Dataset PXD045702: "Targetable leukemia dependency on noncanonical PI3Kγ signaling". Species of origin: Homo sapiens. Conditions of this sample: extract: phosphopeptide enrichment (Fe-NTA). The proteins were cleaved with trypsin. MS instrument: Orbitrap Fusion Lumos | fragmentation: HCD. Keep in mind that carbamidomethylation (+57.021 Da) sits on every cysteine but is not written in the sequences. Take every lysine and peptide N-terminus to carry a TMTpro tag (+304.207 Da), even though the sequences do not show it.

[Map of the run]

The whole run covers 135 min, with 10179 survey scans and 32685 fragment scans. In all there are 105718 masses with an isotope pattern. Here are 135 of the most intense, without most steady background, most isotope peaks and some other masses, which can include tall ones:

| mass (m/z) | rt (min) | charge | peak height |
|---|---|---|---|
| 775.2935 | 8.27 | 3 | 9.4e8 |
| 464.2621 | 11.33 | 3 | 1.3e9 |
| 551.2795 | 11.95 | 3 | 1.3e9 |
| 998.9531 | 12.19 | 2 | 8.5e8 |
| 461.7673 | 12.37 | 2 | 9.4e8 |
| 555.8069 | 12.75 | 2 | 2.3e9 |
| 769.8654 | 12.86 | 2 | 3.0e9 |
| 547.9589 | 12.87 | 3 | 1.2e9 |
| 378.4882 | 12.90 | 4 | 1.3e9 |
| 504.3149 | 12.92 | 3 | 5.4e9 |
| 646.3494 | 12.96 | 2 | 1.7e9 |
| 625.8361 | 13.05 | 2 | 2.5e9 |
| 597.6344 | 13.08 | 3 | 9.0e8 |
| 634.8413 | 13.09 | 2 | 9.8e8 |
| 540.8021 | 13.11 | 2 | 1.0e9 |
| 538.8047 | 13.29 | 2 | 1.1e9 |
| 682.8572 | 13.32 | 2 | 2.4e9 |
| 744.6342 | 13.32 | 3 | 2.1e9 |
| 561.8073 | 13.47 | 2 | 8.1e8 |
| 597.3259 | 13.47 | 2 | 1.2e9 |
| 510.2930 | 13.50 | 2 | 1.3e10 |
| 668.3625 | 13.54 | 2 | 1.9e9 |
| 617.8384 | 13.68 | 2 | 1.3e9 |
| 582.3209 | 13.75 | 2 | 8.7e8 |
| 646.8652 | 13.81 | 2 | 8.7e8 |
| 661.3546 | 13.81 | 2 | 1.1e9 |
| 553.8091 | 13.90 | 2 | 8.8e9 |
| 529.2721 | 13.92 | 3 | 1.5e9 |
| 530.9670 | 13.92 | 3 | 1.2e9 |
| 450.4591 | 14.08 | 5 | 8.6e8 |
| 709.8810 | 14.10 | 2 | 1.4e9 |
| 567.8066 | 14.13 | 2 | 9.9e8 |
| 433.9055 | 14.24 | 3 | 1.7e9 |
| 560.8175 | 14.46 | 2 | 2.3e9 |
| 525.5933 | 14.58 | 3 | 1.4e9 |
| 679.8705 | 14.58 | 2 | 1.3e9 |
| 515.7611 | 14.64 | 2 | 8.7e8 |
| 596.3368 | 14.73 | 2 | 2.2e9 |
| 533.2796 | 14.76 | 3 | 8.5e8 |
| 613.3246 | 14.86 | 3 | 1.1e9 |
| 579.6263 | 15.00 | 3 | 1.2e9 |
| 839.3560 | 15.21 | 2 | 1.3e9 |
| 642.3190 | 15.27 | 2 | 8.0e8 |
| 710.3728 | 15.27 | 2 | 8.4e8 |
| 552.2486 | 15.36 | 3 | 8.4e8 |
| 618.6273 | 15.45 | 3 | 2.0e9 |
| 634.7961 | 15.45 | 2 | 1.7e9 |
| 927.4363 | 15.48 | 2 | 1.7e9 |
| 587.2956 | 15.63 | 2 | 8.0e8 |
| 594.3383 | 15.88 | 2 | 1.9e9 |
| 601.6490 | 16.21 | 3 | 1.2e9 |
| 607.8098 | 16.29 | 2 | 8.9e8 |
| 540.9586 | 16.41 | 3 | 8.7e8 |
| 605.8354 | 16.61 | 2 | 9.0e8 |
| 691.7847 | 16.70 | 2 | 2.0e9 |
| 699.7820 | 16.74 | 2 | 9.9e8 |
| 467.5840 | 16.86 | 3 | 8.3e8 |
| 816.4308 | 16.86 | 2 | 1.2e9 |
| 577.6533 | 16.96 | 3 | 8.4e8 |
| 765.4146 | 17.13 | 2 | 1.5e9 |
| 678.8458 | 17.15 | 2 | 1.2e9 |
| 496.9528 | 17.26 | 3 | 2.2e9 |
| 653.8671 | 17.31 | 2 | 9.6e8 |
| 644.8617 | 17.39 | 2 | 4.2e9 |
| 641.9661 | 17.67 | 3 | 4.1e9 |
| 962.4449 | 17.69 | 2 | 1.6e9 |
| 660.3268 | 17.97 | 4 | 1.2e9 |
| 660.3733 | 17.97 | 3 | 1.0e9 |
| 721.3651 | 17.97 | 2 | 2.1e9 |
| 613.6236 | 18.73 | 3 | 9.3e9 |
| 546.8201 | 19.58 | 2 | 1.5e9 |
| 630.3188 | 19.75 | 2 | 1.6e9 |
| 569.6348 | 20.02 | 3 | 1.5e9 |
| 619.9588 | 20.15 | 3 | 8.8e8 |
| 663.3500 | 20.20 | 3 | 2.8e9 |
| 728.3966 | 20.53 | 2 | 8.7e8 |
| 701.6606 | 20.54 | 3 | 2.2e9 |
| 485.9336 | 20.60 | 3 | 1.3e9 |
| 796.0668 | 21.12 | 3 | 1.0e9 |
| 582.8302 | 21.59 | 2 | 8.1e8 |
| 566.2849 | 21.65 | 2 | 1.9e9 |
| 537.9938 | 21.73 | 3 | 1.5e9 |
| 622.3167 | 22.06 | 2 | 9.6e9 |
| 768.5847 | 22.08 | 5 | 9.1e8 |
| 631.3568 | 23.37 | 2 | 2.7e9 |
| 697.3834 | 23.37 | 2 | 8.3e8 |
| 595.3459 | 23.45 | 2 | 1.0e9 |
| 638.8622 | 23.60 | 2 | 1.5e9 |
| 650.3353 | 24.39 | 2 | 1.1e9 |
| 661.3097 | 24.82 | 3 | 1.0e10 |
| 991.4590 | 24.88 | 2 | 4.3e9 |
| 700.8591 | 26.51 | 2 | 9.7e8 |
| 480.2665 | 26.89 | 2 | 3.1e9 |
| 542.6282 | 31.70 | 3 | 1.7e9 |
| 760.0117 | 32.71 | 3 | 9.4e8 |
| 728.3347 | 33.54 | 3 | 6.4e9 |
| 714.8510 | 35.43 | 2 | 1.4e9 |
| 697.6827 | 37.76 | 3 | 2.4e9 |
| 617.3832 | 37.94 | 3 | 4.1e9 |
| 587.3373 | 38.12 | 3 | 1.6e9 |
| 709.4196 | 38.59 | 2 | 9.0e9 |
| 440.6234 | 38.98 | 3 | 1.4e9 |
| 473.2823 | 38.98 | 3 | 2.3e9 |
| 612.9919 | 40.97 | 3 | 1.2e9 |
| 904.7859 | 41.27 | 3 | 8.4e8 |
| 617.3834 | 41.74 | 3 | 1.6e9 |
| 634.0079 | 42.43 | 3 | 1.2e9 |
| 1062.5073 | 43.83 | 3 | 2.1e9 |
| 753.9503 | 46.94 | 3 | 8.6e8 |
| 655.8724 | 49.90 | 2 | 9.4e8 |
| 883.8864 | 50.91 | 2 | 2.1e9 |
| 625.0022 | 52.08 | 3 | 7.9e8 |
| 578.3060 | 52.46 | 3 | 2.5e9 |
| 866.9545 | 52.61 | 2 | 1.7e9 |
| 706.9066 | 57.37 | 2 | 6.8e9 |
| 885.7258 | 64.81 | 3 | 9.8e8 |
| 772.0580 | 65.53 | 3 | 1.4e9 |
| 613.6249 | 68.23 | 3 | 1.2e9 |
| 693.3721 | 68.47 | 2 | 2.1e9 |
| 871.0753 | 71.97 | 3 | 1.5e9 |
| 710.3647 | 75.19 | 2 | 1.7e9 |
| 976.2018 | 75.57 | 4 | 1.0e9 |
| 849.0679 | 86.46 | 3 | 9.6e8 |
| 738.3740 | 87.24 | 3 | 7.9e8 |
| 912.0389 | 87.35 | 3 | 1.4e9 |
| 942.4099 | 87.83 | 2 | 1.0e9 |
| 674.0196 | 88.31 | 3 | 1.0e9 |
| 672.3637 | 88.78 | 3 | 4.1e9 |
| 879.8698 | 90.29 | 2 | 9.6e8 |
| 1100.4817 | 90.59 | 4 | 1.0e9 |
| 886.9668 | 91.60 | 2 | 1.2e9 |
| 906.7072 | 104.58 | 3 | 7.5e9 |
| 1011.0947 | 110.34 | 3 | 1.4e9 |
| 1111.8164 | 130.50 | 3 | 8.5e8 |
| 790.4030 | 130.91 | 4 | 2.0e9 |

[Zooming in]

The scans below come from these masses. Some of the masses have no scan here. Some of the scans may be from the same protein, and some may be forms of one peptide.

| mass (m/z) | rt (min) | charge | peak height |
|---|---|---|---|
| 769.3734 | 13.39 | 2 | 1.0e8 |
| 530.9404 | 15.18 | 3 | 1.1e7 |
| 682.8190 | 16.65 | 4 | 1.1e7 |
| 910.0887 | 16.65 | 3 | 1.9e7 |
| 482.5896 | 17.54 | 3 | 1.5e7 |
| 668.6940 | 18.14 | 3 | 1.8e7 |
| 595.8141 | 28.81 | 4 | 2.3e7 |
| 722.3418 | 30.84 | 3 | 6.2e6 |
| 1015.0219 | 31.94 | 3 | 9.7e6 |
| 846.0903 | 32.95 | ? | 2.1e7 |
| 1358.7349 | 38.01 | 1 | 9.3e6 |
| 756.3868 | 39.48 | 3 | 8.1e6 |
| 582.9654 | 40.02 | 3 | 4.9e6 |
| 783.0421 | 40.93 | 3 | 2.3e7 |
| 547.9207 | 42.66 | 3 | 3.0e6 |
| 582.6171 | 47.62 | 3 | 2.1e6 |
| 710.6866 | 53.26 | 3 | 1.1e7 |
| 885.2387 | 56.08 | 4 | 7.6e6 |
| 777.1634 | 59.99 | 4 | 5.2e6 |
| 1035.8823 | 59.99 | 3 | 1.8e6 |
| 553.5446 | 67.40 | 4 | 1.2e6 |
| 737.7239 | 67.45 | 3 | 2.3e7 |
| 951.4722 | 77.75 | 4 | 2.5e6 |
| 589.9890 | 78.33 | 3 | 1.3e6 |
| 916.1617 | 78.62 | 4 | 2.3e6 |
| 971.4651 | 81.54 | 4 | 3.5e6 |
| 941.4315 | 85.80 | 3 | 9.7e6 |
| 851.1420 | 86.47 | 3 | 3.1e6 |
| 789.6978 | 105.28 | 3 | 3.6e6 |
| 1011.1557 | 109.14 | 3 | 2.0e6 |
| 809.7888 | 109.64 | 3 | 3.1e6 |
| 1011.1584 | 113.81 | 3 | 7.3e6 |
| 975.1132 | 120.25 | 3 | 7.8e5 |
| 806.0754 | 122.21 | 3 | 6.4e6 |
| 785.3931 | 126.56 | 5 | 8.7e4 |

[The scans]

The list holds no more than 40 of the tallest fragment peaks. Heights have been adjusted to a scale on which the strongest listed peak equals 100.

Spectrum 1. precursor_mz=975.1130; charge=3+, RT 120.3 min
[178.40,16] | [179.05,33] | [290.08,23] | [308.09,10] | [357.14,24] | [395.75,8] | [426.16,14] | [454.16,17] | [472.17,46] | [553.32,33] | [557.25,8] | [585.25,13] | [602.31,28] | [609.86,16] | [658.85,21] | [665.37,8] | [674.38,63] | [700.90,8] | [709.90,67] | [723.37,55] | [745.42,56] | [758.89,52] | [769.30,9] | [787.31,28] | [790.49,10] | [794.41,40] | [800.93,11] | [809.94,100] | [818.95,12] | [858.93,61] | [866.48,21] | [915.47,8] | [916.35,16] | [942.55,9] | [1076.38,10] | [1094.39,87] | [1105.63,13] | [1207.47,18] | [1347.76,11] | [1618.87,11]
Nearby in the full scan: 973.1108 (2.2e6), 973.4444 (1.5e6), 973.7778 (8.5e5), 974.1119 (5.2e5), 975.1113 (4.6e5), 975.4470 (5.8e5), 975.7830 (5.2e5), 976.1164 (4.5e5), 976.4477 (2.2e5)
Marked peaks: 179.05 y1 +C | 308.09 y2 +E | 1094.39 y10 | 1207.47 y11 +L | 602.31 b7^2+ | 658.85 b8^2+ +L | 723.37 b9^2+ +E | 758.89 b10^2+ +A | 794.41 b11^2+ +A | 858.93 b12^2+ +E | 915.47 b13^2+ +L | 290.08 y2-18 | 1076.38 y10-18 | 790.49 b4-98 | 395.75 b4-98^2+ | 1105.63 b7-98 | 553.32 b7-98^2+ | 609.86 b8-98^2+ | 1347.76 b9-98 | 674.38 b9-98^2+ | 709.90 b10-98^2+ | 745.42 b11-98^2+ | 1618.87 b12-98 | 809.94 b12-98^2+ | 866.48 b13-98^2+ | 357.14 internal-PGSD | 472.17 internal-PGSDD | 585.25 internal-PGSDDL
Putative peptide: RFLS[Phospho]SVELEAAELPGSDDLSDEC - 75% or RFLSS[Phospho]VELEAAELPGSDDLSDEC - 15%
Too few site-determining ions to place the modification firmly.
From: Refilin-B (RFLNB, Q8N5W9)

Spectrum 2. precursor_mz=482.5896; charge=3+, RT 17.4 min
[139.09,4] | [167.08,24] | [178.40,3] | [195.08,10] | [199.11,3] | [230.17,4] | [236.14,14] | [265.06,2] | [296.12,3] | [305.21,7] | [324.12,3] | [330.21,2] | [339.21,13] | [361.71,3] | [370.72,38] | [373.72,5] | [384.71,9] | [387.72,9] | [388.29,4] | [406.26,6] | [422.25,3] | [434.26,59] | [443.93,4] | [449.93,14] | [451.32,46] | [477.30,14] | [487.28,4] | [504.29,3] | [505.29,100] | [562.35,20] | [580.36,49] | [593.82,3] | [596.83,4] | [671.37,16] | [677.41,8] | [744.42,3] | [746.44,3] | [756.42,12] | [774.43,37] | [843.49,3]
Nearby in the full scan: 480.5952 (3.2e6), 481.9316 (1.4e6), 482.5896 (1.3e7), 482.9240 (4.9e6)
Marked peaks: 451.32 y1 +K | 580.36 y2 +E | 677.41 y3 +P | 339.21 y3^2+ | 434.26 b1 +E | 505.29 b2 +A | 562.35 y2-18 | 330.21 y3-18^2+ | 746.44 y4-98 | 373.72 y4-98^2+ | 843.49 y5-98 | 422.25 y5-98^2+ | 487.28 b2-18 | 671.37 b4-98 | 406.26 a1 | 477.30 a2 | 449.93 p-98^3+ | 265.06 internal-PS[Phospho] | 305.21 intact tag
Putative peptide: EAPS[Phospho]PEK - 99%
From: Unconventional myosin-IXb (MYO9B, Q13459)

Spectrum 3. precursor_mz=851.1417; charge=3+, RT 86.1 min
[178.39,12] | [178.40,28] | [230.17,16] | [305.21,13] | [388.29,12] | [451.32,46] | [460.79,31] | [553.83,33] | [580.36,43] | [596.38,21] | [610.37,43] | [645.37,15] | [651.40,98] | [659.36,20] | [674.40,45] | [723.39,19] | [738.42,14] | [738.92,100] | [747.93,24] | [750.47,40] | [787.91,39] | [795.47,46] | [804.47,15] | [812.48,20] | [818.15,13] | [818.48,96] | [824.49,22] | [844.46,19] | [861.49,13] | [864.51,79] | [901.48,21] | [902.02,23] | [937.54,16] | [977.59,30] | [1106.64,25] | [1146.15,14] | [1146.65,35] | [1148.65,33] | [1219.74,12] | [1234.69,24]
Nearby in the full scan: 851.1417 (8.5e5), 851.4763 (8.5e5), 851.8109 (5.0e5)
Marked peaks: 451.32 y1 +K | 580.36 y2 +E | 651.40 y3 +A | 750.47 y4 +V | 864.51 y5 +N | 977.59 y6 +I | 1106.64 y7 +E | 1234.69 y8 +Q | 659.36 b6^2+ | 723.39 b7^2+ +Q | 787.91 b8^2+ +E | 844.46 b9^2+ +I | 901.48 b10^2+ +N | 460.79 b4-98^2+ | 1219.74 b6-98 | 610.37 b6-98^2+ | 738.92 b8-98^2+ | 795.47 b9-98^2+ | 902.02 b11-98^2+ | 937.54 b12-98^2+ | 818.48 p-98^3+ | 305.21 intact tag
Putative peptide: KGGS[Phospho]WIQEINVAEK - 99%
From: DNA-dependent protein kinase catalytic subunit (PRKDC, P78527)

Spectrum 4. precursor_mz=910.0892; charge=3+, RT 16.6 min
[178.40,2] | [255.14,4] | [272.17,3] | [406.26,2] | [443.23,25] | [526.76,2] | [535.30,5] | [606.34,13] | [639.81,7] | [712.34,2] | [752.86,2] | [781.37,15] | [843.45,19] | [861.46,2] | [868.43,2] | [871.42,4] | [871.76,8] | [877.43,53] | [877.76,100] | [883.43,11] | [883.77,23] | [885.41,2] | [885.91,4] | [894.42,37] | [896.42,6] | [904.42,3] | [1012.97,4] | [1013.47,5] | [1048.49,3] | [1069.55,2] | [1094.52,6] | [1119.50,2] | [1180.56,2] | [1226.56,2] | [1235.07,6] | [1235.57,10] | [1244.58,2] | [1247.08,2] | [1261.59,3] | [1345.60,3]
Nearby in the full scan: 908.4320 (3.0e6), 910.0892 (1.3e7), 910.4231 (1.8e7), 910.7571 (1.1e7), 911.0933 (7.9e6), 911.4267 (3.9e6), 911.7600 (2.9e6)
Marked peaks: 272.17 y2 +PR | 443.23 y4 +GN | 712.34 y7 +PGD | 896.42 y9 +PS | 526.76 y10^2+ +R | 639.81 y12^2+ +PE | 752.86 y14^2+ +PE | 781.37 y15^2+ +G | 894.42 y17^2+ +PE | 406.26 b1 +T | 535.30 b2 +E | 606.34 b3 +A | 255.14 y2-17 | 1261.59 y12-17 | 885.41 y17-18^2+ | 885.91 y17-17^2+ | 1012.97 y20-98^2+ | 843.45 b6-98 | 1069.55 b8-98 | 1048.49 b17-18^2+ | 1094.52 b19-98^2+ | 877.43 p-98^3+ | 904.42 p-17^3+ | 877.76 p-98^3+ isotope | 1013.47 y20-98^2+ isotope
Putative peptide: TEAPGT[Phospho]PEGPEPERPSPGDGNPR - 99%
From: Solute carrier family 12 member 7 (SLC12A7, Q9Y666)

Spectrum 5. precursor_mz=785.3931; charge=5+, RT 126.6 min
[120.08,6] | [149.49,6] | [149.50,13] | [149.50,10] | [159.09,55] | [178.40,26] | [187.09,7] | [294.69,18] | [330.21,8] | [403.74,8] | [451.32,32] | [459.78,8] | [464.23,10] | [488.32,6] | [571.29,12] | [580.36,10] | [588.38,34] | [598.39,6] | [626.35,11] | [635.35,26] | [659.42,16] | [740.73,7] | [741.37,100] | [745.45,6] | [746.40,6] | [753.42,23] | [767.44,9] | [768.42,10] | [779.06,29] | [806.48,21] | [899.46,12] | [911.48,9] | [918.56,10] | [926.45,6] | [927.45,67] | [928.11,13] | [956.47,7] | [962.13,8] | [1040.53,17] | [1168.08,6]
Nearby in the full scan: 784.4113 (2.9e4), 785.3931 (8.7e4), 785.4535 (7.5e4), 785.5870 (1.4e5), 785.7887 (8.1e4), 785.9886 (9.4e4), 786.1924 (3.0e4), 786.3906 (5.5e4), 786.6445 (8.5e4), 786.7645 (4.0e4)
Marked peaks: 451.32 y1 +K | 588.38 y2 +H | 294.69 y2^2+ | 659.42 y3 +A | 330.21 y3^2+ | 806.48 y4 +F | 403.74 y4^2+ | 753.42 y11^2+ | 1168.08 y18^2+ | 779.06 y18^3+ | 928.11 y23^3+ | 626.35 b3 +SSF | 741.37 b4 +D | 927.45 b5 +W | 1040.53 b6 +L | 899.46 a5 | 120.08 immonium F | 159.09 immonium W
Putative peptide: SSFDWLTGSSTDPLVDHTS[Phospho]PSSDSLLFAHK - 70% or SSFDWLTGSSTDPLVDHT[Phospho]SPSSDSLLFAHK - 5% or SSFDWLTGS[Phospho]STDPLVDHTSPSSDSLLFAHK - 5% or something else - 20%
Too few site-determining ions to place the modification firmly.
From: DNA-dependent protein kinase catalytic subunit (PRKDC, P78527), if the peptide is right

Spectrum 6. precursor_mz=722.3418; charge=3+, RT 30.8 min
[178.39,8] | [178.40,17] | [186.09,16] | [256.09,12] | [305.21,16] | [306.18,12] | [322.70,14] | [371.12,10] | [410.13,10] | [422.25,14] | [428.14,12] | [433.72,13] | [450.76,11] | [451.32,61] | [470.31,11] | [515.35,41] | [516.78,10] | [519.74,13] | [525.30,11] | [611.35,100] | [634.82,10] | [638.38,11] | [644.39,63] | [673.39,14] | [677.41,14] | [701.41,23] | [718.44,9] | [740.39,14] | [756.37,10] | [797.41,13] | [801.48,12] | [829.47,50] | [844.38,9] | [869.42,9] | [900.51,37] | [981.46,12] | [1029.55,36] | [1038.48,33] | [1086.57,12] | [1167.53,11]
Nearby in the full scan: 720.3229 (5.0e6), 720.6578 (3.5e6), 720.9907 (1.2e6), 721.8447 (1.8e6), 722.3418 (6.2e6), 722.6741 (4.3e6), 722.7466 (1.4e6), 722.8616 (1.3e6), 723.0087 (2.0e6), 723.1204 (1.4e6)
Marked peaks: 451.32 y1 +K | 611.35 y2 +C | 306.18 y2^2+ | 740.39 y3 +E | 797.41 y4 +G | 515.35 b2 +PL | 644.39 b3 +E | 701.41 b4 +G | 829.47 b5 +Q | 900.51 b6 +A | 1029.55 b7 +E | 1086.57 b8 +G | 433.72 y5-98^2+ | 981.46 y6-98 | 1038.48 y7-98 | 519.74 y7-98^2+ | 1167.53 y8-98 | 801.48 a5 | 186.09 internal-GQ | 305.21 intact tag
Putative peptide: PLEGQAEGDS[Phospho]GECK - 99%
From: Nuclear pore complex protein Nup50 (NUP50, Q9UKX7)

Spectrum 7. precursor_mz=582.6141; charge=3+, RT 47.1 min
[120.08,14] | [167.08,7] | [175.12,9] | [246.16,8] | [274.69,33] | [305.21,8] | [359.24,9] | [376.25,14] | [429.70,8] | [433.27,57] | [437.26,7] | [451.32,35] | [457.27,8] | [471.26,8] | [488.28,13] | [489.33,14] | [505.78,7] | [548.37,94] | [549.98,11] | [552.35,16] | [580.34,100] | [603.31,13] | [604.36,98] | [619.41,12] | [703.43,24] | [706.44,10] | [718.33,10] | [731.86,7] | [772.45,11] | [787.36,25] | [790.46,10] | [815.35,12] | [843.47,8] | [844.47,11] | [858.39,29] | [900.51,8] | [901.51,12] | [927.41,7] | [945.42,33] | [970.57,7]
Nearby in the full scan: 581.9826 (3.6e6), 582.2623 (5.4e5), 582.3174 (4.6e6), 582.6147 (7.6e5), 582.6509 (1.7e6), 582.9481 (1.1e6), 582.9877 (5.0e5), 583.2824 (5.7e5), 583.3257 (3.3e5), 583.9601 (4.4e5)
Marked peaks: 175.12 y1 +R | 246.16 y2 +A | 359.24 y3 +I | 488.28 y4 +E | 603.31 y5 +D | 718.33 y6 +D | 376.25 b1 +A | 489.33 b2 +L | 604.36 b3 +D | 703.43 b4 +V | 790.46 b5 +S | 787.36 y7-98 | 858.39 y8-98 | 429.70 y8-98^2+ | 945.42 y9-98 | 772.45 b5-18 | 305.21 intact tag
Putative peptide: ALDVSAS[Phospho]DDEIAR - 99%
From: Acylamino-acid-releasing enzyme (APEH, P13798)

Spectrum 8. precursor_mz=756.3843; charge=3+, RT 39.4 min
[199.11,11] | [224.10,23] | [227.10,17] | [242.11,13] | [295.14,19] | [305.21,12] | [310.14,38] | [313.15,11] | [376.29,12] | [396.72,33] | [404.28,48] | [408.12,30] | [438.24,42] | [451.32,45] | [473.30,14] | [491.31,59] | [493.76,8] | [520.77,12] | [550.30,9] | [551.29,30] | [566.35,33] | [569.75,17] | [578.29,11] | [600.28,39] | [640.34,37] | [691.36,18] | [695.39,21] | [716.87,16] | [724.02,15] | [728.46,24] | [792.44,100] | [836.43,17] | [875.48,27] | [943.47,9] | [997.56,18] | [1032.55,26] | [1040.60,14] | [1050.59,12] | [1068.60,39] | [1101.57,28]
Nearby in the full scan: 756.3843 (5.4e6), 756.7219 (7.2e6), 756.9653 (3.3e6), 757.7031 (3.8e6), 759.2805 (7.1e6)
Marked peaks: 451.32 y1 +K | 566.35 y2 +D | 695.39 y3 +E | 792.44 y4 +P | 396.72 y4^2+ | 600.28 y7^2+ +PET[Phospho] | 404.28 b1 +V | 491.31 b2 +S | 997.56 b8 | 1068.60 b9 +A | 875.48 y5-98 | 438.24 y5-98^2+ | 1101.57 y7-98 | 551.29 y7-98^2+ | 473.30 b2-18 | 1050.59 b9-18 | 376.29 a1 | 1040.60 a9 | 199.11 internal-PE-28 | 224.10 internal-PGS-18 | 227.10 internal-PE | 242.11 internal-PGS | 313.15 internal-APGS | 408.12 internal-PET[Phospho] | 305.21 intact tag
Putative peptide: VSPPAPGSAPET[Phospho]PEDK - 99%
From: Unconventional myosin-IXb (MYO9B, Q13459)

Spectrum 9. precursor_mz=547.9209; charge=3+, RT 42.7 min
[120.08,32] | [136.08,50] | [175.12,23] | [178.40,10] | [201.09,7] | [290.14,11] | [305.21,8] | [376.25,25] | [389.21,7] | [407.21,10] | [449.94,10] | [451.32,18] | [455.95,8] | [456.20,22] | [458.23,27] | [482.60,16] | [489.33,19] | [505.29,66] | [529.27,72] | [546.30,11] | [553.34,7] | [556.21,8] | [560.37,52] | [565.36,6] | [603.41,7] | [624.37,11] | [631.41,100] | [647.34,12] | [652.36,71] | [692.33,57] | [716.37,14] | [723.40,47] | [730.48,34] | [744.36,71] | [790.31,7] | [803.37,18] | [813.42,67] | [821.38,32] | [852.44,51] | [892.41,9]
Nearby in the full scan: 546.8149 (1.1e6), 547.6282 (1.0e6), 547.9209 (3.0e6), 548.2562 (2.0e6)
Marked peaks: 175.12 y1 +R | 290.14 y2 +D | 389.21 y3 +V | 556.21 y4 +S[Phospho] | 790.31 y6 +YA | 376.25 b1 +A | 505.29 b2 +E | 652.36 b3 +F | 723.40 b4 +A | 852.44 b5 +E | 458.23 y4-98 | 529.27 y5-98 | 692.33 y6-98 | 821.38 y7-98 | 892.41 y8-98 | 624.37 a3 | 201.09 internal-AE | 120.08 immonium F | 136.08 immonium Y | 305.21 intact tag
Putative peptide: AEFAEYAS[Phospho]VDR - 99%
From: Phosphoprotein associated with glycosphingolipid-enriched microdomains 1 (PAG1, Q9NWQ8)

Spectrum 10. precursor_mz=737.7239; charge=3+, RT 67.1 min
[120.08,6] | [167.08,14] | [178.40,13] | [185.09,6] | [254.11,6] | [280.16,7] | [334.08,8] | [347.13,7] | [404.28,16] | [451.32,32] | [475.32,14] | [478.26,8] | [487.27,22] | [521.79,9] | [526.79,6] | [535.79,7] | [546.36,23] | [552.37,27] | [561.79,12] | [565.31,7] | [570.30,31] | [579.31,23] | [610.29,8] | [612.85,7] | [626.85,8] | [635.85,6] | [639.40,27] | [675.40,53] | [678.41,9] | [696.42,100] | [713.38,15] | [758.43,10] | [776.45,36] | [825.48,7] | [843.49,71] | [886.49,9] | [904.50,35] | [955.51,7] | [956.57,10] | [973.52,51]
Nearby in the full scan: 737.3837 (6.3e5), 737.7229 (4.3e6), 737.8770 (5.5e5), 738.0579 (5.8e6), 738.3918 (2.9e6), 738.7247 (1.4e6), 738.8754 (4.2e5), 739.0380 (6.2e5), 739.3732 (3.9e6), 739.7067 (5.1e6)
Marked peaks: 451.32 y1 +K | 552.37 y2 +T | 639.40 y3 +S | 696.42 y4 +G | 843.49 y5 +F | 956.57 y6 +L | 404.28 b1 +V | 475.32 b2 +A | 546.36 b3 +A | 675.40 b4 +E | 776.45 b5 +T | 904.50 b6 +Q | 678.41 y4-18 | 825.48 y5-18 | 758.43 b5-18 | 886.49 b6-18 | 973.52 b7-98 | 167.08 internal-PS-18 | 185.09 internal-PS | 120.08 immonium F
Putative peptide: VAAETQS[Phospho]PSLFGSTK - 98%
From: Nuclear pore complex protein Nup50 (NUP50, Q9UKX7)

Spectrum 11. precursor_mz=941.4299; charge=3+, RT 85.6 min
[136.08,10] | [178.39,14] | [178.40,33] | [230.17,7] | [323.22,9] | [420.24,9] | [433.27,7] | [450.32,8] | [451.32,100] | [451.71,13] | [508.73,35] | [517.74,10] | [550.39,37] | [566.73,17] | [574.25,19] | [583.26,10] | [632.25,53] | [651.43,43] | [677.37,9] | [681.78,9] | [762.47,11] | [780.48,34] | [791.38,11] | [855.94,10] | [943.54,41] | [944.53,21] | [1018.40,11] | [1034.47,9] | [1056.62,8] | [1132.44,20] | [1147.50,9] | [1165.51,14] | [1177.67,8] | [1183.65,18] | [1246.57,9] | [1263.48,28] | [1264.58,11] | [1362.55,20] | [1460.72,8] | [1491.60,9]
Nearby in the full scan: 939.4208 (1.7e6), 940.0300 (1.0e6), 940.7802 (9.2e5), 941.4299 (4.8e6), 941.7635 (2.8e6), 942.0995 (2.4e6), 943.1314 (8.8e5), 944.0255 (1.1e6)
Marked peaks: 451.32 y1 +K | 550.39 y2 +V | 651.43 y3 +T | 780.48 y4 +E | 943.54 y5 +Y | 1056.62 y6 +L | 1460.72 y9 +EDC | 420.24 b1 +D | 1018.40 b6 | 1132.44 b7 +N | 1263.48 b8 +M | 1362.55 b9 +V | 1491.60 b10 +E | 762.47 y4-18 | 791.38 b5-98 | 1034.47 b7-98 | 1165.51 b8-98 | 1264.58 b9-98 | 136.08 immonium Y
Putative peptide: DSS[Phospho]SQENMVEDCLYETVK - 40% or DSSS[Phospho]QENMVEDCLYETVK - 30% or DS[Phospho]SSQENMVEDCLYETVK - 25%
Too few site-determining ions to place the modification firmly.
From: Phosphoprotein associated with glycosphingolipid-enriched microdomains 1 (PAG1, Q9NWQ8)

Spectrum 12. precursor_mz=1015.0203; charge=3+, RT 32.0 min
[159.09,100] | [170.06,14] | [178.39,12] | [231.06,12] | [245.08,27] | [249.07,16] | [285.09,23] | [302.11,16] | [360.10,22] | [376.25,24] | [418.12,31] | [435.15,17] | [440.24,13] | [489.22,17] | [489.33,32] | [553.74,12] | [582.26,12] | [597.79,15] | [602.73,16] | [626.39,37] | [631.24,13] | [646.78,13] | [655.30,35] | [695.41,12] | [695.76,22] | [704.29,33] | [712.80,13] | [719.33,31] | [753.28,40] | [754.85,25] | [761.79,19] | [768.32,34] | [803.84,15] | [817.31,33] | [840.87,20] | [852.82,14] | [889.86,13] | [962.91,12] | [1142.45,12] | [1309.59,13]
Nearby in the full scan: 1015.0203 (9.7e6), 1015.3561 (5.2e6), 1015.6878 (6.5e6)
Marked peaks: 249.07 y2 +DD | 435.15 y3 +W | 376.25 b1 +A | 489.33 b2 +I | 626.39 b3 +H | 602.73 b7^2+ | 631.24 b8^2+ +G | 695.76 b9^2+ +E | 753.28 b10^2+ +D | 817.31 b11^2+ +Q | 852.82 b12^2+ +A | 231.06 y2-18 | 695.41 b4-98 | 489.22 b6-98^2+ | 553.74 b7-98^2+ | 582.26 b8-98^2+ | 646.78 b9-98^2+ | 704.29 b10-98^2+ | 768.32 b11-98^2+ | 803.84 b12-98^2+ | 889.86 b14-98^2+ | 245.08 internal-DE | 302.11 internal-WD | 360.10 internal-DED | 159.09 immonium W
Putative peptide: AIHS[Phospho]S[Phospho]DEGEDQAGDEDEDDEWDD - 99%
From: Actin nucleation-promoting factor WAS (WAS, P42768)

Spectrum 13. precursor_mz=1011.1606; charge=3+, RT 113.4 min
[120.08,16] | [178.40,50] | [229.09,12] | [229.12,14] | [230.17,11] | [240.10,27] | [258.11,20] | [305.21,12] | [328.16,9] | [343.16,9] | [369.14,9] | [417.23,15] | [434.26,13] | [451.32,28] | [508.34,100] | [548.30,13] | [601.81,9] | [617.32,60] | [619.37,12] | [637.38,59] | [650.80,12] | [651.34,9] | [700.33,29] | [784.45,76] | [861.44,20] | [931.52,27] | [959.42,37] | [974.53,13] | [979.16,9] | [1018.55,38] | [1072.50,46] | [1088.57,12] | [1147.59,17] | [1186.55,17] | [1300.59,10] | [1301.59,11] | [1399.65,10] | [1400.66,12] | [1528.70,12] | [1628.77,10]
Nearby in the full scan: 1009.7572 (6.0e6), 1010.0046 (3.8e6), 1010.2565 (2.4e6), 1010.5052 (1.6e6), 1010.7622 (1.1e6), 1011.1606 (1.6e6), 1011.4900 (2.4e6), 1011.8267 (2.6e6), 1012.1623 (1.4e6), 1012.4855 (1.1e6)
Marked peaks: 451.32 y1 +K | 508.34 y2 +G | 637.38 y3 +E | 784.45 y4 +F | 931.52 y5 +F | 1018.55 y6 +S | 1147.59 y7 +E | 434.26 b1 +E | 548.30 b2 +N | 959.42 b5 +S[Phospho]PF | 1072.50 b6 +L | 1186.55 b7 +N | 1300.59 b8 +N | 1399.65 b9 +V | 1528.70 b10 +E | 619.37 y3-18 | 617.32 b3-98 | 861.44 b5-98 | 974.53 b6-98 | 1088.57 b7-98 | 229.09 internal-NN | 229.12 internal-VE | 240.10 internal-EQ-18 | 258.11 internal-EQ | 328.16 internal-NNV | 343.16 internal-NVE | 120.08 immonium F | 305.21 intact tag | 1301.59 b8 isotope | 1400.66 b9 isotope
Putative peptide: ENS[Phospho]PFLNNVEVEQESFFEGK - 99%
From: Solute carrier family 12 member 7 (SLC12A7, Q9Y666)

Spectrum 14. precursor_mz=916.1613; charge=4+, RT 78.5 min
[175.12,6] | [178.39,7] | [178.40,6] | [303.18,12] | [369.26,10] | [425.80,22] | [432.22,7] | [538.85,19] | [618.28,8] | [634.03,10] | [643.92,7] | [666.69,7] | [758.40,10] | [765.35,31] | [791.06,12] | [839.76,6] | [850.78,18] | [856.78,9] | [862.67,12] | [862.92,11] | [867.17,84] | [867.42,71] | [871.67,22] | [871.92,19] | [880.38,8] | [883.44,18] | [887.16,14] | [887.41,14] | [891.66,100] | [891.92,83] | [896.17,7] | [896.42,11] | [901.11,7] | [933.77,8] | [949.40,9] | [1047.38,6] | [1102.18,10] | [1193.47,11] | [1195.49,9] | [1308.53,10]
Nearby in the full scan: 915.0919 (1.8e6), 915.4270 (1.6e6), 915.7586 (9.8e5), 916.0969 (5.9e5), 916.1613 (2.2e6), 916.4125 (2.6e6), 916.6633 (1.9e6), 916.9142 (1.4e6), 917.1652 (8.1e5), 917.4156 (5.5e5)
Marked peaks: 175.12 y1 +R | 303.18 y2 +Q | 432.22 y3 +E | 618.28 y5 +GE | 765.35 y6 +F | 880.38 y7 +D | 1047.38 y8 +S[Phospho] | 369.26 b1^2+ +K | 425.80 b2^2+ +L | 538.85 b4^2+ +PE | 643.92 b6^2+ +PL | 666.69 b11^3+ | 791.06 b14^3+ +EED | 949.40 y8-98 | 1193.47 y10-98 | 891.66 p-98^4+ | 891.92 p-98^4+ isotope
Putative peptide: KLPEPLSWRS[Phospho]DEEDEDS[Phospho]DFGEEQR - 50% or KLPEPLS[Phospho]WRSDEEDEDS[Phospho]DFGEEQR - 45%
Too few site-determining ions to place the modification firmly.
From: Glycerol-3-phosphate acyltransferase 1, mitochondrial (GPAM, Q9HCL2)

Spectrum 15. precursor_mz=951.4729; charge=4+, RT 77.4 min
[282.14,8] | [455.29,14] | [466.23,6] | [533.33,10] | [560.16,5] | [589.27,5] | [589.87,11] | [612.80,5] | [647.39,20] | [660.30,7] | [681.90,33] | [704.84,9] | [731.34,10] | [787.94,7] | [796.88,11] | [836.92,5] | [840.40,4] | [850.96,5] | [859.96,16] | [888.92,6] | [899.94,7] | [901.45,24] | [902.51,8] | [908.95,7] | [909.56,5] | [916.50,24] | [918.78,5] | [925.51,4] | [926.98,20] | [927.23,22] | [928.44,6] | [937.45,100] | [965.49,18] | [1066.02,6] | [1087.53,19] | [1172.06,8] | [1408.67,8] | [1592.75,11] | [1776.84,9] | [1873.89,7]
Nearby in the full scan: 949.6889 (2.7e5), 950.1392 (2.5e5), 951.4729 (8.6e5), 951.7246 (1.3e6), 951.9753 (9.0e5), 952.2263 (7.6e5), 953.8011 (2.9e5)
Marked peaks: 589.27 y7 | 660.30 y8 +A | 731.34 y9 +A | 901.45 y11 +GL | 1087.53 y12 +W | 612.80 y13^2+ +H | 1408.67 y15 +PS | 704.84 y15^2+ | 1592.75 y17 +PS | 796.88 y17^2+ | 840.40 y18^2+ +S | 1776.84 y19 +P | 888.92 y19^2+ | 1873.89 y20 +P | 937.45 y20^2+ | 1066.02 y23^2+ +SGL | 1172.06 y25^2+ +PD | 909.56 b3 +KGD | 455.29 b3^2+ | 533.33 b5^2+ +GV | 589.87 b6^2+ +L | 647.39 b7^2+ +D | 836.92 b10^2+ +S[Phospho]PD | 908.95 b12^2+ +SG | 965.49 b13^2+ +L | 928.44 y20-18^2+ | 681.90 b8-98^2+ | 787.94 b10-98^2+ | 859.96 b12-98^2+ | 899.94 b12-18^2+ | 916.50 b13-98^2+ | 926.98 p-98^4+ | 282.14 internal-PPS | 466.23 internal-PPSPS | 927.23 p-98^4+ isotope
Putative peptide: KGDGVLDS[Phospho]PDSGLPPSPSPSHWGLAAGGGGGER - 99%
From: Refilin-B (RFLNB, Q8N5W9)

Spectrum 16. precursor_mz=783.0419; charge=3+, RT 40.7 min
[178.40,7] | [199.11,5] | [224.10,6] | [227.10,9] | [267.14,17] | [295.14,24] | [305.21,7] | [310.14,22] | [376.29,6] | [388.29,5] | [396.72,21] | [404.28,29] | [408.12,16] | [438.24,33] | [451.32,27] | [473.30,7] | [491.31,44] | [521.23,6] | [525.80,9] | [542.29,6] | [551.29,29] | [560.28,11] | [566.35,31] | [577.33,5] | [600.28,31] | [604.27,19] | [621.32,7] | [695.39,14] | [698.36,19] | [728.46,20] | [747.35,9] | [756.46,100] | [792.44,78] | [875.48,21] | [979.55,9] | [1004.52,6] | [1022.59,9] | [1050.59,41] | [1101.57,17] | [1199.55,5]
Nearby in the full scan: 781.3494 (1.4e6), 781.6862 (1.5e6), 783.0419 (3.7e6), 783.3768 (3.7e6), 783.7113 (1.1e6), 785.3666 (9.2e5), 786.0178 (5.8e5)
Against scan 8, the neutral mass is about 79.97 Da heavier. Recurring here: that scan's b1, b2, y1, y2, y3, y4, y4^2+ and y7^2+.
Marked peaks: 451.32 y1 +K | 566.35 y2 +D | 695.39 y3 +E | 792.44 y4 +P | 396.72 y4^2+ | 1199.55 y7 +PET[Phospho] | 600.28 y7^2+ | 404.28 b1 +V | 491.31 b2 +S | 756.46 b5 +PPA | 875.48 y5-98 | 438.24 y5-98^2+ | 1004.52 y6-98 | 1101.57 y7-98 | 551.29 y7-98^2+ | 747.35 y11-98^2+ | 473.30 b2-18 | 979.55 b8-98 | 1050.59 b9-98 | 376.29 a1 | 728.46 a5 | 199.11 internal-PE-28 | 227.10 internal-PE | 408.12 internal-PET[Phospho] | 305.21 intact tag
Putative peptide: VSPPAPGS[Phospho]APET[Phospho]PEDK - 99%
From: Unconventional myosin-IXb (MYO9B, Q13459)

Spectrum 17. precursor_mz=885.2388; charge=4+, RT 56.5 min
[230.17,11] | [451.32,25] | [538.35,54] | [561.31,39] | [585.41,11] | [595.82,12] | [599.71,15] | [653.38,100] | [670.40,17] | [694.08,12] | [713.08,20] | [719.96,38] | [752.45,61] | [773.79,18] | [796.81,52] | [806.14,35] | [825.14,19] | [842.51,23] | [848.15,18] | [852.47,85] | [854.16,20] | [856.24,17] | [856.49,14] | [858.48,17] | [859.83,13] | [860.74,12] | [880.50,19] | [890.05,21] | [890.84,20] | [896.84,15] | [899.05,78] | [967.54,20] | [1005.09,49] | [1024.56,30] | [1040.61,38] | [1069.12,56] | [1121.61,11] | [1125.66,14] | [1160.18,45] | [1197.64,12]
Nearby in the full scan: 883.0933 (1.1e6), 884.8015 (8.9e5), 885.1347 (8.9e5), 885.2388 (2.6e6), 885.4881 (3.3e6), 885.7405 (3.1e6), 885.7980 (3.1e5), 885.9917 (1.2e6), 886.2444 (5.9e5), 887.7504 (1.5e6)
Marked peaks: 451.32 y1 +K | 538.35 y2 +S | 653.38 y3 +D | 752.45 y4 +V | 880.50 y5 +Q | 967.54 y6 +S | 1024.56 y7 +G | 1121.61 y8 +P | 561.31 y8^2+ | 585.41 b2^2+ +KK | 719.96 b5^2+ +PGD | 842.51 b8^2+ +ASS | 899.05 b9^2+ +L | 599.71 b9^3+ | 1005.09 b11^2+ +PD | 670.40 b11^3+ | 1040.61 b12^2+ +A | 694.08 b12^3+ | 1069.12 b13^2+ +G | 713.08 b13^3+ | 1125.66 b14^2+ +L | 595.82 y9-98^2+ | 890.05 b9-18^2+ | 1160.18 b15-98^2+ | 860.74 p-98^4+
Putative peptide: KKPGDASSLPDAGLS[Phospho]PGSQVDSK - 99%
From: Unconventional myosin-IXb (MYO9B, Q13459)

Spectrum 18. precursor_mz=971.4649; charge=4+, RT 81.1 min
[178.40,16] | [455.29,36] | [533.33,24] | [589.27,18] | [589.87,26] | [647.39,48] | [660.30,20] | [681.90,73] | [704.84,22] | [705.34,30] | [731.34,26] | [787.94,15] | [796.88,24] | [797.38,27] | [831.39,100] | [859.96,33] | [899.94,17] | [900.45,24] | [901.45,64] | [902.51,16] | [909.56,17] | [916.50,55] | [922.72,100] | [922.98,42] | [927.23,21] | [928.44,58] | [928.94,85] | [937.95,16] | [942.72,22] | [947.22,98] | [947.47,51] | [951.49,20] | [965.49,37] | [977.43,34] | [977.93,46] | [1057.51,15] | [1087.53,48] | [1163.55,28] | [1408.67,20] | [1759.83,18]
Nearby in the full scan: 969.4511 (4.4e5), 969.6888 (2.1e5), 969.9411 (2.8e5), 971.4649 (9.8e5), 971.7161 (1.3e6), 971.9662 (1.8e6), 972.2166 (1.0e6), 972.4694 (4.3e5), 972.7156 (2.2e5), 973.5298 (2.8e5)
Relative to scan 15, this peptide measures about 79.97 Da heavier. Recurring here: scan 15's y7, y8, y9, y11, y12, y15, y15^2+ and y17^2+. Shifted by that mass, divided by the ion's charge: that scan's y20^2+ to 977.43.
Marked peaks: 589.27 y7 | 660.30 y8 +A | 731.34 y9 +A | 901.45 y11 +GL | 1087.53 y12 +W | 1408.67 y15 +PSH | 704.84 y15^2+ | 796.88 y17^2+ +PS | 977.43 y20^2+ +PPS[Phospho] | 909.56 b3 +KGD | 455.29 b3^2+ | 533.33 b5^2+ +GV | 589.87 b6^2+ +L | 647.39 b7^2+ +D | 965.49 b13^2+ | 831.39 y18-98^2+ | 928.44 y20-98^2+ | 681.90 b8-98^2+ | 787.94 b10-98^2+ | 859.96 b12-98^2+ | 899.94 b12-18^2+ | 916.50 b13-98^2+ | 705.34 y15^2+ isotope | 797.38 y17^2+ isotope | 900.45 b12-18^2+ isotope | 928.94 y20-98^2+ isotope | 977.93 y20^2+ isotope
Putative peptide: KGDGVLDS[Phospho]PDSGLPPS[Phospho]PSPSHWGLAAGGGGGER - 85% or KGDGVLDS[Phospho]PDSGLPPSPS[Phospho]PSHWGLAAGGGGGER - 10%
Too few site-determining ions to place the modification firmly.
From: Refilin-B (RFLNB, Q8N5W9)

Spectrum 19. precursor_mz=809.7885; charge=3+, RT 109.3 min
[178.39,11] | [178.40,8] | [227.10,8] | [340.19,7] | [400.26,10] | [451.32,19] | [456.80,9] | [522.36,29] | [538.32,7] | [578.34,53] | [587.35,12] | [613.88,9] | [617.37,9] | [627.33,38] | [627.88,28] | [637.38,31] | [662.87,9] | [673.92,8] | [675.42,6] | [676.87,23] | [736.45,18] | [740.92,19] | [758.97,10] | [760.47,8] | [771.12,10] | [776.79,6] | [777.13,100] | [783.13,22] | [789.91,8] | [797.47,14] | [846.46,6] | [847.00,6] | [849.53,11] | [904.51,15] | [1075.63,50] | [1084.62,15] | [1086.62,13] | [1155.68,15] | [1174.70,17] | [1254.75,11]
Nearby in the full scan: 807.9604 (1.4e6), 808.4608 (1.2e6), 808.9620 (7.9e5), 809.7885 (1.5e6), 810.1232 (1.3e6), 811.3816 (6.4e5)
Marked peaks: 451.32 y1 +K | 522.36 y2 +A | 637.38 y3 +D | 736.45 y4 +V | 849.53 y5 +L | 1075.63 y7 +PE | 538.32 y7^2+ | 1174.70 y8 +V | 627.33 b8^2+ | 676.87 b9^2+ +V | 789.91 b11^2+ +PE | 846.46 b12^2+ +L | 400.26 b5-98^2+ | 456.80 b6-98^2+ | 1155.68 b8-98 | 578.34 b8-98^2+ | 1254.75 b9-98 | 627.88 b9-98^2+ | 740.92 b11-98^2+ | 797.47 b12-98^2+ | 847.00 b13-98^2+ | 904.51 b14-98^2+ | 777.13 p-98^3+ | 227.10 internal-PE | 340.19 internal-PEL
Putative peptide: VGRLS[Phospho]LQDVPELVDAK - 99%
From: Refilin-B (RFLNB, Q8N5W9)

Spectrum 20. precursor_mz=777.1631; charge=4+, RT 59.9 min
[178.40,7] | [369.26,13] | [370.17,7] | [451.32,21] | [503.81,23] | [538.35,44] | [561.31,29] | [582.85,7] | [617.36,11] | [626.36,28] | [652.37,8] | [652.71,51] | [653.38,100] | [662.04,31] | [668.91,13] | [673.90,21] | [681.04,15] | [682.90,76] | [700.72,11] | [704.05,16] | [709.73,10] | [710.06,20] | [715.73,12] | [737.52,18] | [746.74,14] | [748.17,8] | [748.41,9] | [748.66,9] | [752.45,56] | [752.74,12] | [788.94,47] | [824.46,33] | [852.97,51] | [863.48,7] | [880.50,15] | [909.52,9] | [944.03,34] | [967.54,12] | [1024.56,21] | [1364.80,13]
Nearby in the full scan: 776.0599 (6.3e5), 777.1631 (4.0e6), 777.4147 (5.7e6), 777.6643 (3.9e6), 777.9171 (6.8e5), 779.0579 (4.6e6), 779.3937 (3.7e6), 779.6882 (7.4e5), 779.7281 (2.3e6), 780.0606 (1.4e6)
Against scan 17, the neutral mass is about 432.30 Da lighter. The peaks in common include scan 17's y1, y2, y3, y4, y5, y6, y7 and y8^2+. Shifted by that mass, divided by the ion's charge: that scan's b2^2+ to 369.26 (b1^2+ here), b5^2+ to 503.81 (b4^2+ here), b8^2+ to 626.36 (b7^2+ here), b9^2+ to 682.90 (b8^2+ here), b11^2+ to 788.94 (b10^2+ here).
Marked peaks: 451.32 y1 +K | 538.35 y2 +S | 653.38 y3 +D | 752.45 y4 +V | 880.50 y5 +Q | 967.54 y6 +S | 1024.56 y7 +G | 561.31 y8^2+ +P | 737.52 b1 +K | 369.26 b1^2+ | 503.81 b4^2+ +PGD | 582.85 b6^2+ +AS | 626.36 b7^2+ +S | 1364.80 b8 +L | 682.90 b8^2+ | 788.94 b10^2+ +PD | 824.46 b11^2+ +A | 852.97 b12^2+ +G | 909.52 b13^2+ +L | 863.48 y5-17 | 617.36 b7-18^2+ | 673.90 b8-18^2+ | 944.03 b14-98^2+ | 370.17 internal-PGSQ
Putative peptide: KPGDASSLPDAGLS[Phospho]PGSQVDSK - 99%
From: Unconventional myosin-IXb (MYO9B, Q13459)

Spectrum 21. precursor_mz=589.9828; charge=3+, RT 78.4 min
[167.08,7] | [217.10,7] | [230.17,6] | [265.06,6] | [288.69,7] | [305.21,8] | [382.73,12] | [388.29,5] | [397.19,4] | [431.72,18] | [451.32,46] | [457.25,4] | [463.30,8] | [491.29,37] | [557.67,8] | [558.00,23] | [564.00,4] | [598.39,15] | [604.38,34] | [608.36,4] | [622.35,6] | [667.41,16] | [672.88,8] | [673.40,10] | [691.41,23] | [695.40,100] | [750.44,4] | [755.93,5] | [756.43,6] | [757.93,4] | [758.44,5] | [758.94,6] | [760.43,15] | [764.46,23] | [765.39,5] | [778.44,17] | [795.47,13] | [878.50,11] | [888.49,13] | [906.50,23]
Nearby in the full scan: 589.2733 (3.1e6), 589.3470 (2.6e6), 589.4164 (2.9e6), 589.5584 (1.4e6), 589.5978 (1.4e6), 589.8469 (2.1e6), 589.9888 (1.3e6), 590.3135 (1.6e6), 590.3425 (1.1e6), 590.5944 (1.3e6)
Marked peaks: 451.32 y1 +K | 598.39 y2 +F | 765.39 y3 +S[Phospho] | 431.72 y4^2+ +P | 491.29 b1 +W | 604.38 b2 +L | 691.41 b3 +S | 778.44 b4 +S | 906.50 b5 +Q | 667.41 y3-98 | 764.46 y4-98 | 382.73 y4-98^2+ | 673.40 b3-18 | 760.43 b4-18 | 888.49 b5-18 | 463.30 a1 | 750.44 a4 | 878.50 a5 | 265.06 internal-PS[Phospho] | 305.21 intact tag
Putative peptide: WLSSQPS[Phospho]FK - 99%
From: Cyclin-T1 (CCNT1, O60563)

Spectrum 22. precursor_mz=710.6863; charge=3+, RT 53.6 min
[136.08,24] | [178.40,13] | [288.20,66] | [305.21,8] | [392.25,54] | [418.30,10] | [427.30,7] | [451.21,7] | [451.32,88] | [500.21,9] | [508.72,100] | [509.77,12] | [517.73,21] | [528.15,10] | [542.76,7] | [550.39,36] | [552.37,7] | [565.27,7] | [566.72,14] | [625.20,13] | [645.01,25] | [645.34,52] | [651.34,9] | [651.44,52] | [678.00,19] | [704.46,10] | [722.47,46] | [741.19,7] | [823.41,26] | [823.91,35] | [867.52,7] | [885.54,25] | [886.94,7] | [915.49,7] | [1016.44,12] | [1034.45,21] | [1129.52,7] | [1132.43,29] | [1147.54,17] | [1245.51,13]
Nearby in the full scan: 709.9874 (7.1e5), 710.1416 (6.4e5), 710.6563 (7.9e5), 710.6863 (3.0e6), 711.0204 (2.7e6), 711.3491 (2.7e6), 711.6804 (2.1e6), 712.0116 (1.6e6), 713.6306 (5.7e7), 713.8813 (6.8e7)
Marked peaks: 451.32 y1 +K | 550.39 y2 +V | 651.44 y3 +T | 722.47 y4 +A | 885.54 y5 +Y | 392.25 b1 +S | 1132.43 b7 | 1245.51 b8 +L | 704.46 y4-18 | 867.52 y5-18 | 1034.45 b7-98 | 1147.54 b8-98 | 741.19 internal-PS[Phospho]SCND | 136.08 immonium Y | 305.21 intact tag
Putative peptide: SPS[Phospho]SCNDLYATVK - 55% or SPSS[Phospho]CNDLYATVK - 45%
Too few site-determining ions to place the modification firmly.
From: Phosphoprotein associated with glycosphingolipid-enriched microdomains 1 (PAG1, Q9NWQ8)

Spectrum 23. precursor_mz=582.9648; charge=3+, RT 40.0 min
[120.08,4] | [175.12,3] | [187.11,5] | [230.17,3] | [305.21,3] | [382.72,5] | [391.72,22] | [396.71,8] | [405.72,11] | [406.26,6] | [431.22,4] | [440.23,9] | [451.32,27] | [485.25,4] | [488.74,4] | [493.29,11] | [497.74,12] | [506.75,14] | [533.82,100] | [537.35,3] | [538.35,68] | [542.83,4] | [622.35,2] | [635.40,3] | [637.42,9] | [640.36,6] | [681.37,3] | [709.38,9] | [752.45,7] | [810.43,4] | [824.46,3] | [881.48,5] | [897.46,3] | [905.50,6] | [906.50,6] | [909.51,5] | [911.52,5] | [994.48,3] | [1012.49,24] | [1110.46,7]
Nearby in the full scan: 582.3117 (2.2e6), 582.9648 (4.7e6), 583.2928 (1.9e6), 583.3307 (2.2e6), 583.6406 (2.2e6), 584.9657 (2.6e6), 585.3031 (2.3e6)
Marked peaks: 451.32 y1 +K | 538.35 y2 +S | 637.42 y3 +V | 752.45 y4 +D | 406.26 b1 +T | 493.29 b2 +S | 640.36 b3 +F | 1110.46 b7 | 622.35 b3-18 | 709.38 b4-98 | 810.43 b5-98 | 897.46 b6-98 | 1012.49 b7-98 | 187.11 internal-VS | 120.08 immonium F | 305.21 intact tag
Putative peptide: TSFS[Phospho]TSDVSK - 85% or TSFST[Phospho]SDVSK - 10%
Too few site-determining ions to place the modification firmly.
From: Unconventional myosin-IXb (MYO9B, Q13459)

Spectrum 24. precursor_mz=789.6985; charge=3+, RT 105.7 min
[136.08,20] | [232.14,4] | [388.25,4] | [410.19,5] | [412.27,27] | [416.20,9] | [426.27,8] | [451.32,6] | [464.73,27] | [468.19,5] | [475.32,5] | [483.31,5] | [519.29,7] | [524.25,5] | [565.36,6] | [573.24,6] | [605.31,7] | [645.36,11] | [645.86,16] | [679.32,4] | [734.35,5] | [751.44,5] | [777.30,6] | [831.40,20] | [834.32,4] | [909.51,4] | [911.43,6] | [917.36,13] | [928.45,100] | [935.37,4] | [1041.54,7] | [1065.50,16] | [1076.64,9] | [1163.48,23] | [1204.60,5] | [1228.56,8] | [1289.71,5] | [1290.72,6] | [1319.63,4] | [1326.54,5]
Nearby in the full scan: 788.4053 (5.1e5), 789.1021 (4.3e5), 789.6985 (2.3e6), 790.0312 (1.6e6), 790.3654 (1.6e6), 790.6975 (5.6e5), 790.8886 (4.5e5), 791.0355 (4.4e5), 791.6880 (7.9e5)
Marked peaks: 232.14 y2 +GR | 605.31 y5 +MIE | 734.35 y6 +E | 831.40 y7 +P | 416.20 y7^2+ | 928.45 y8 +P | 464.73 y8^2+ | 1041.54 y9 +L | 1204.60 y10 +Y | 1319.63 y11 +D | 777.30 b3 +T[Phospho]MC | 834.32 b4 +G | 935.37 b5 +T | 1163.48 b7 +LD | 1326.54 b8 +Y | 911.43 y8-17 | 519.29 b2-98 | 679.32 b3-98 | 917.36 b5-18 | 1065.50 b7-98 | 1228.56 b8-98 | 136.08 immonium Y
Putative peptide: T[Phospho]MCGTLDYLPPEMIEGR - 99%
From: Aurora kinase B (AURKB, Q96GD4) (or a close relative)

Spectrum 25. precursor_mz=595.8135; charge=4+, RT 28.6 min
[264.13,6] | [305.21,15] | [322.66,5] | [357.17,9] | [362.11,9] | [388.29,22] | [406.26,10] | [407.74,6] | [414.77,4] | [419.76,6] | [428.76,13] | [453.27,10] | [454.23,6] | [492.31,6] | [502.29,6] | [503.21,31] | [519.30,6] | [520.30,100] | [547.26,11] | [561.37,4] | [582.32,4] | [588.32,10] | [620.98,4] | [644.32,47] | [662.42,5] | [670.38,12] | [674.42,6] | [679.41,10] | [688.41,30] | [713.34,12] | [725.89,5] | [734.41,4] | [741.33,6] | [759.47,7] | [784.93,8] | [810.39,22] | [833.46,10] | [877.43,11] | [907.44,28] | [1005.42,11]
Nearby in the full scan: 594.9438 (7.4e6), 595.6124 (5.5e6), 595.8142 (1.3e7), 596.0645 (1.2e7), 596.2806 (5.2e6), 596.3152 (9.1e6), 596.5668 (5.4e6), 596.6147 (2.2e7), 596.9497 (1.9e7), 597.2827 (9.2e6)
Marked peaks: 547.26 y5 | 644.32 y6 +P | 322.66 y6^2+ | 1005.42 y9 +PPS[Phospho] | 503.21 y9^2+ | 620.98 y14^3+ | 406.26 b1 +T | 520.30 b2 +N | 688.41 b7^2+ | 713.34 y7-98 | 357.17 y7-98^2+ | 810.39 y8-98 | 907.44 y9-98 | 454.23 y9-98^2+ | 670.38 y10-98^2+ | 734.41 y11-98^2+ | 784.93 y12-98^2+ | 833.46 y13-98^2+ | 502.29 b2-18 | 679.41 b7-18^2+ | 492.31 a2 | 362.11 internal-PPS[Phospho] | 561.37 internal-QK | 662.42 internal-TQK | 759.47 internal-PTQK | 305.21 intact tag
Putative peptide: TNPPTQKPPS[Phospho]PPMSGR - 99%
From: Abl interactor 1 (ABI1, Q8IZP0)

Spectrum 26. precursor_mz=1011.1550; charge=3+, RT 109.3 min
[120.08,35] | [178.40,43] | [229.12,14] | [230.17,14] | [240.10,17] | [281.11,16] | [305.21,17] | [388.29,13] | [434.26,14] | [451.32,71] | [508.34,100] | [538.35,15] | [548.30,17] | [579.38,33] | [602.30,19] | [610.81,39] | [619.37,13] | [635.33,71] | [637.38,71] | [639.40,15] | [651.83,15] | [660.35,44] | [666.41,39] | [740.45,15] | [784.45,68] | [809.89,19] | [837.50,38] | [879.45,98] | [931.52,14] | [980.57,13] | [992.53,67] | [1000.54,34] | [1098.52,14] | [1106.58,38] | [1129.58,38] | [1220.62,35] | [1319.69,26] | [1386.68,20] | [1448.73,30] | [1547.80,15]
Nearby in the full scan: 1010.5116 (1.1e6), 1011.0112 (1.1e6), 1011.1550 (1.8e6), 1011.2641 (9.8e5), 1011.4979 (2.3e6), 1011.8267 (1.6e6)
The same precursor as scan 13, but 4 min earlier. A modification may sit on another residue here, which would move the fragments between the two sites. The peaks in common include that scan's b1, b2, y1, y2, y3, y4 and y5.
Marked peaks: 451.32 y1 +K | 508.34 y2 +G | 637.38 y3 +E | 784.45 y4 +F | 931.52 y5 +F | 1098.52 y6 +S[Phospho] | 434.26 b1 +E | 548.30 b2 +N | 635.33 b3 +S | 879.45 b5 +PF | 992.53 b6 +L | 1106.58 b7 +N | 1220.62 b8 +N | 1319.69 b9 +V | 1448.73 b10 +E | 1547.80 b11 +V | 619.37 y3-18 | 1000.54 y6-98 | 1129.58 y7-98 | 1386.68 y9-98 | 229.12 internal-VE | 120.08 immonium F | 305.21 intact tag
Putative peptide: ENSPFLNNVEVEQES[Phospho]FFEGK - 99%
From: Solute carrier family 12 member 7 (SLC12A7, Q9Y666)

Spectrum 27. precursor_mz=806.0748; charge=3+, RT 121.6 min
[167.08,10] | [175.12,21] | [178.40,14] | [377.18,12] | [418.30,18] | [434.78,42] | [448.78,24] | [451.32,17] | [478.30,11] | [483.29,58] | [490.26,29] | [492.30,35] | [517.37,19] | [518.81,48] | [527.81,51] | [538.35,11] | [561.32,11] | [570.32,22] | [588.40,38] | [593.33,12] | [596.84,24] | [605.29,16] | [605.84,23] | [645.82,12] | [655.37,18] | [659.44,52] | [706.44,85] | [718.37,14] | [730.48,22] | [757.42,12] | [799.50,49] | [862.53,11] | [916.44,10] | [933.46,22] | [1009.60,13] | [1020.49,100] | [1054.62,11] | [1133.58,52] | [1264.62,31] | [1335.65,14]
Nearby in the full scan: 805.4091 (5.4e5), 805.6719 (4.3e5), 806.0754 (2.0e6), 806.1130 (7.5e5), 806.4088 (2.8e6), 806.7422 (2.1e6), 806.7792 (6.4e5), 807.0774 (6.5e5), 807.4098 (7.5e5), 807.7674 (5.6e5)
Marked peaks: 175.12 y1 +R | 377.18 y3 +SD | 490.26 y4 +L | 605.29 y5 +D | 718.37 y6 +L | 933.46 y8 +QS | 1020.49 y9 +S | 1133.58 y10 +L | 1264.62 y11 +M | 1335.65 y12 +A | 418.30 b1 +L | 517.37 b2 +V | 588.40 b3 +A | 659.44 b4 +A | 730.48 b5 +A | 916.44 y8-17 | 799.50 b6-98 | 1054.62 b9-98
Putative peptide: LVAAAS[Phospho]PSAMLSQSLDLSDR - 98%
From: Unconventional myosin-IXb (MYO9B, Q13459)

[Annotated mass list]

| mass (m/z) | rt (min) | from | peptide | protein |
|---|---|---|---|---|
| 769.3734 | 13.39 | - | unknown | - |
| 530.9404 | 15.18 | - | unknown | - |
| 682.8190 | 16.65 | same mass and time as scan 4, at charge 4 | TEAPGT[Phospho]PEGPEPERPSPGDGNPR | SLC12A7 |
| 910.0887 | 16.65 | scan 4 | TEAPGT[Phospho]PEGPEPERPSPGDGNPR | SLC12A7 |
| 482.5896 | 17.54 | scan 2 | EAPS[Phospho]PEK | MYO9B |
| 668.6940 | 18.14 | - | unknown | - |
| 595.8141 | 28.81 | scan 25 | TNPPTQKPPS[Phospho]PPMSGR | ABI1 |
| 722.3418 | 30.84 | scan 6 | PLEGQAEGDS[Phospho]GECK | NUP50 |
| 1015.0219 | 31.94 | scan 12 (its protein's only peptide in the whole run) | AIHS[Phospho]S[Phospho]DEGEDQAGDEDEDDEWDD | WAS (rests on one peptide) |
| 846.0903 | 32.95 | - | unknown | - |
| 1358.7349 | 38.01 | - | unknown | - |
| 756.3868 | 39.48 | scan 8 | VSPPAPGSAPET[Phospho]PEDK | MYO9B |
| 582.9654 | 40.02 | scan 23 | TSFS[Phospho]TSDVSK (site uncertain) | MYO9B |
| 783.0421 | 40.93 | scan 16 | VSPPAPGS[Phospho]APET[Phospho]PEDK | MYO9B |
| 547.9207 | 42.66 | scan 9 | AEFAEYAS[Phospho]VDR | PAG1 |
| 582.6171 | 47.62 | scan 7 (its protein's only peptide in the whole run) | ALDVSAS[Phospho]DDEIAR | APEH (rests on one peptide) |
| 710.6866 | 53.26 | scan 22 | SPS[Phospho]SCNDLYATVK (site uncertain) | PAG1 |
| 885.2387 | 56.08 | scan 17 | KKPGDASSLPDAGLS[Phospho]PGSQVDSK | MYO9B |
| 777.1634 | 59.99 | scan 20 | KPGDASSLPDAGLS[Phospho]PGSQVDSK | MYO9B |
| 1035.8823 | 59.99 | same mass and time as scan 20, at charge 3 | KPGDASSLPDAGLS[Phospho]PGSQVDSK | MYO9B |
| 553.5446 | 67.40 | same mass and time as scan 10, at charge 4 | VAAETQS[Phospho]PSLFGSTK | NUP50 |
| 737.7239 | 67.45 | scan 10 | VAAETQS[Phospho]PSLFGSTK | NUP50 |
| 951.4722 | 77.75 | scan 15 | KGDGVLDS[Phospho]PDSGLPPSPSPSHWGLAAGGGGGER | RFLNB |
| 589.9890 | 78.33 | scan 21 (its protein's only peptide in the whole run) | WLSSQPS[Phospho]FK | CCNT1 (rests on one peptide) |
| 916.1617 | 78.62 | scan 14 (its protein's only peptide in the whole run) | KLPEPLSWRS[Phospho]DEEDEDS[Phospho]DFGEEQR (site uncertain) | GPAM (rests on one peptide) |
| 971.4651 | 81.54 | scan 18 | KGDGVLDS[Phospho]PDSGLPPS[Phospho]PSPSHWGLAAGGGGGER (site uncertain) | RFLNB |
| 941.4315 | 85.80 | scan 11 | DSS[Phospho]SQENMVEDCLYETVK (site uncertain) | PAG1 |
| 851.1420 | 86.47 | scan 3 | KGGS[Phospho]WIQEINVAEK | PRKDC |
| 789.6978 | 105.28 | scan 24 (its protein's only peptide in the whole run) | T[Phospho]MCGTLDYLPPEMIEGR | AURKB (or a close relative) (rests on one peptide) |
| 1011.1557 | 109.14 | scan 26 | ENSPFLNNVEVEQES[Phospho]FFEGK | SLC12A7 |
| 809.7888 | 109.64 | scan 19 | VGRLS[Phospho]LQDVPELVDAK | RFLNB |
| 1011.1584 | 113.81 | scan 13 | ENS[Phospho]PFLNNVEVEQESFFEGK | SLC12A7 |
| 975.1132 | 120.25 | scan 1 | RFLS[Phospho]SVELEAAELPGSDDLSDEC (site uncertain) | RFLNB |
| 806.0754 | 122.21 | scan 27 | LVAAAS[Phospho]PSAMLSQSLDLSDR | MYO9B |
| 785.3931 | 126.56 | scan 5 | SSFDWLTGSSTDPLVDHTS[Phospho]PSSDSLLFAHK (uncertain) | PRKDC, if the peptide is right |

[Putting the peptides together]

- Scans 1, 15, 18 and 19: 3 peptides of Refilin-B (RFLNB, Q8N5W9). These scans cover residues 2-17, 19-51 and 192-214 of its 214 residues.
- Scans 2, 8, 16, 17, 20, 23 and 27: 6 peptides of Unconventional myosin-IXb (MYO9B, Q13459). These scans cover residues 1119-1125, 1260-1275, 1318-1337, 1353-1362 and 1391-1413 of its 2157 residues.
- Scans 4, 13 and 26: 2 peptides of Solute carrier family 12 member 7 (SLC12A7, Q9Y666). These scans cover residues 25-67 of its 1083 residues.
- Scans 6 and 10: 2 peptides of Nuclear pore complex protein Nup50 (NUP50, Q9UKX7). These scans cover residues 215-229 and 321-334 of its 468 residues.
- Scans 9, 11 and 22: 3 peptides of Phosphoprotein associated with glycosphingolipid-enriched microdomains 1 (PAG1, Q9NWQ8). These scans cover residues 168-185, 222-232 and 351-363 of its 432 residues.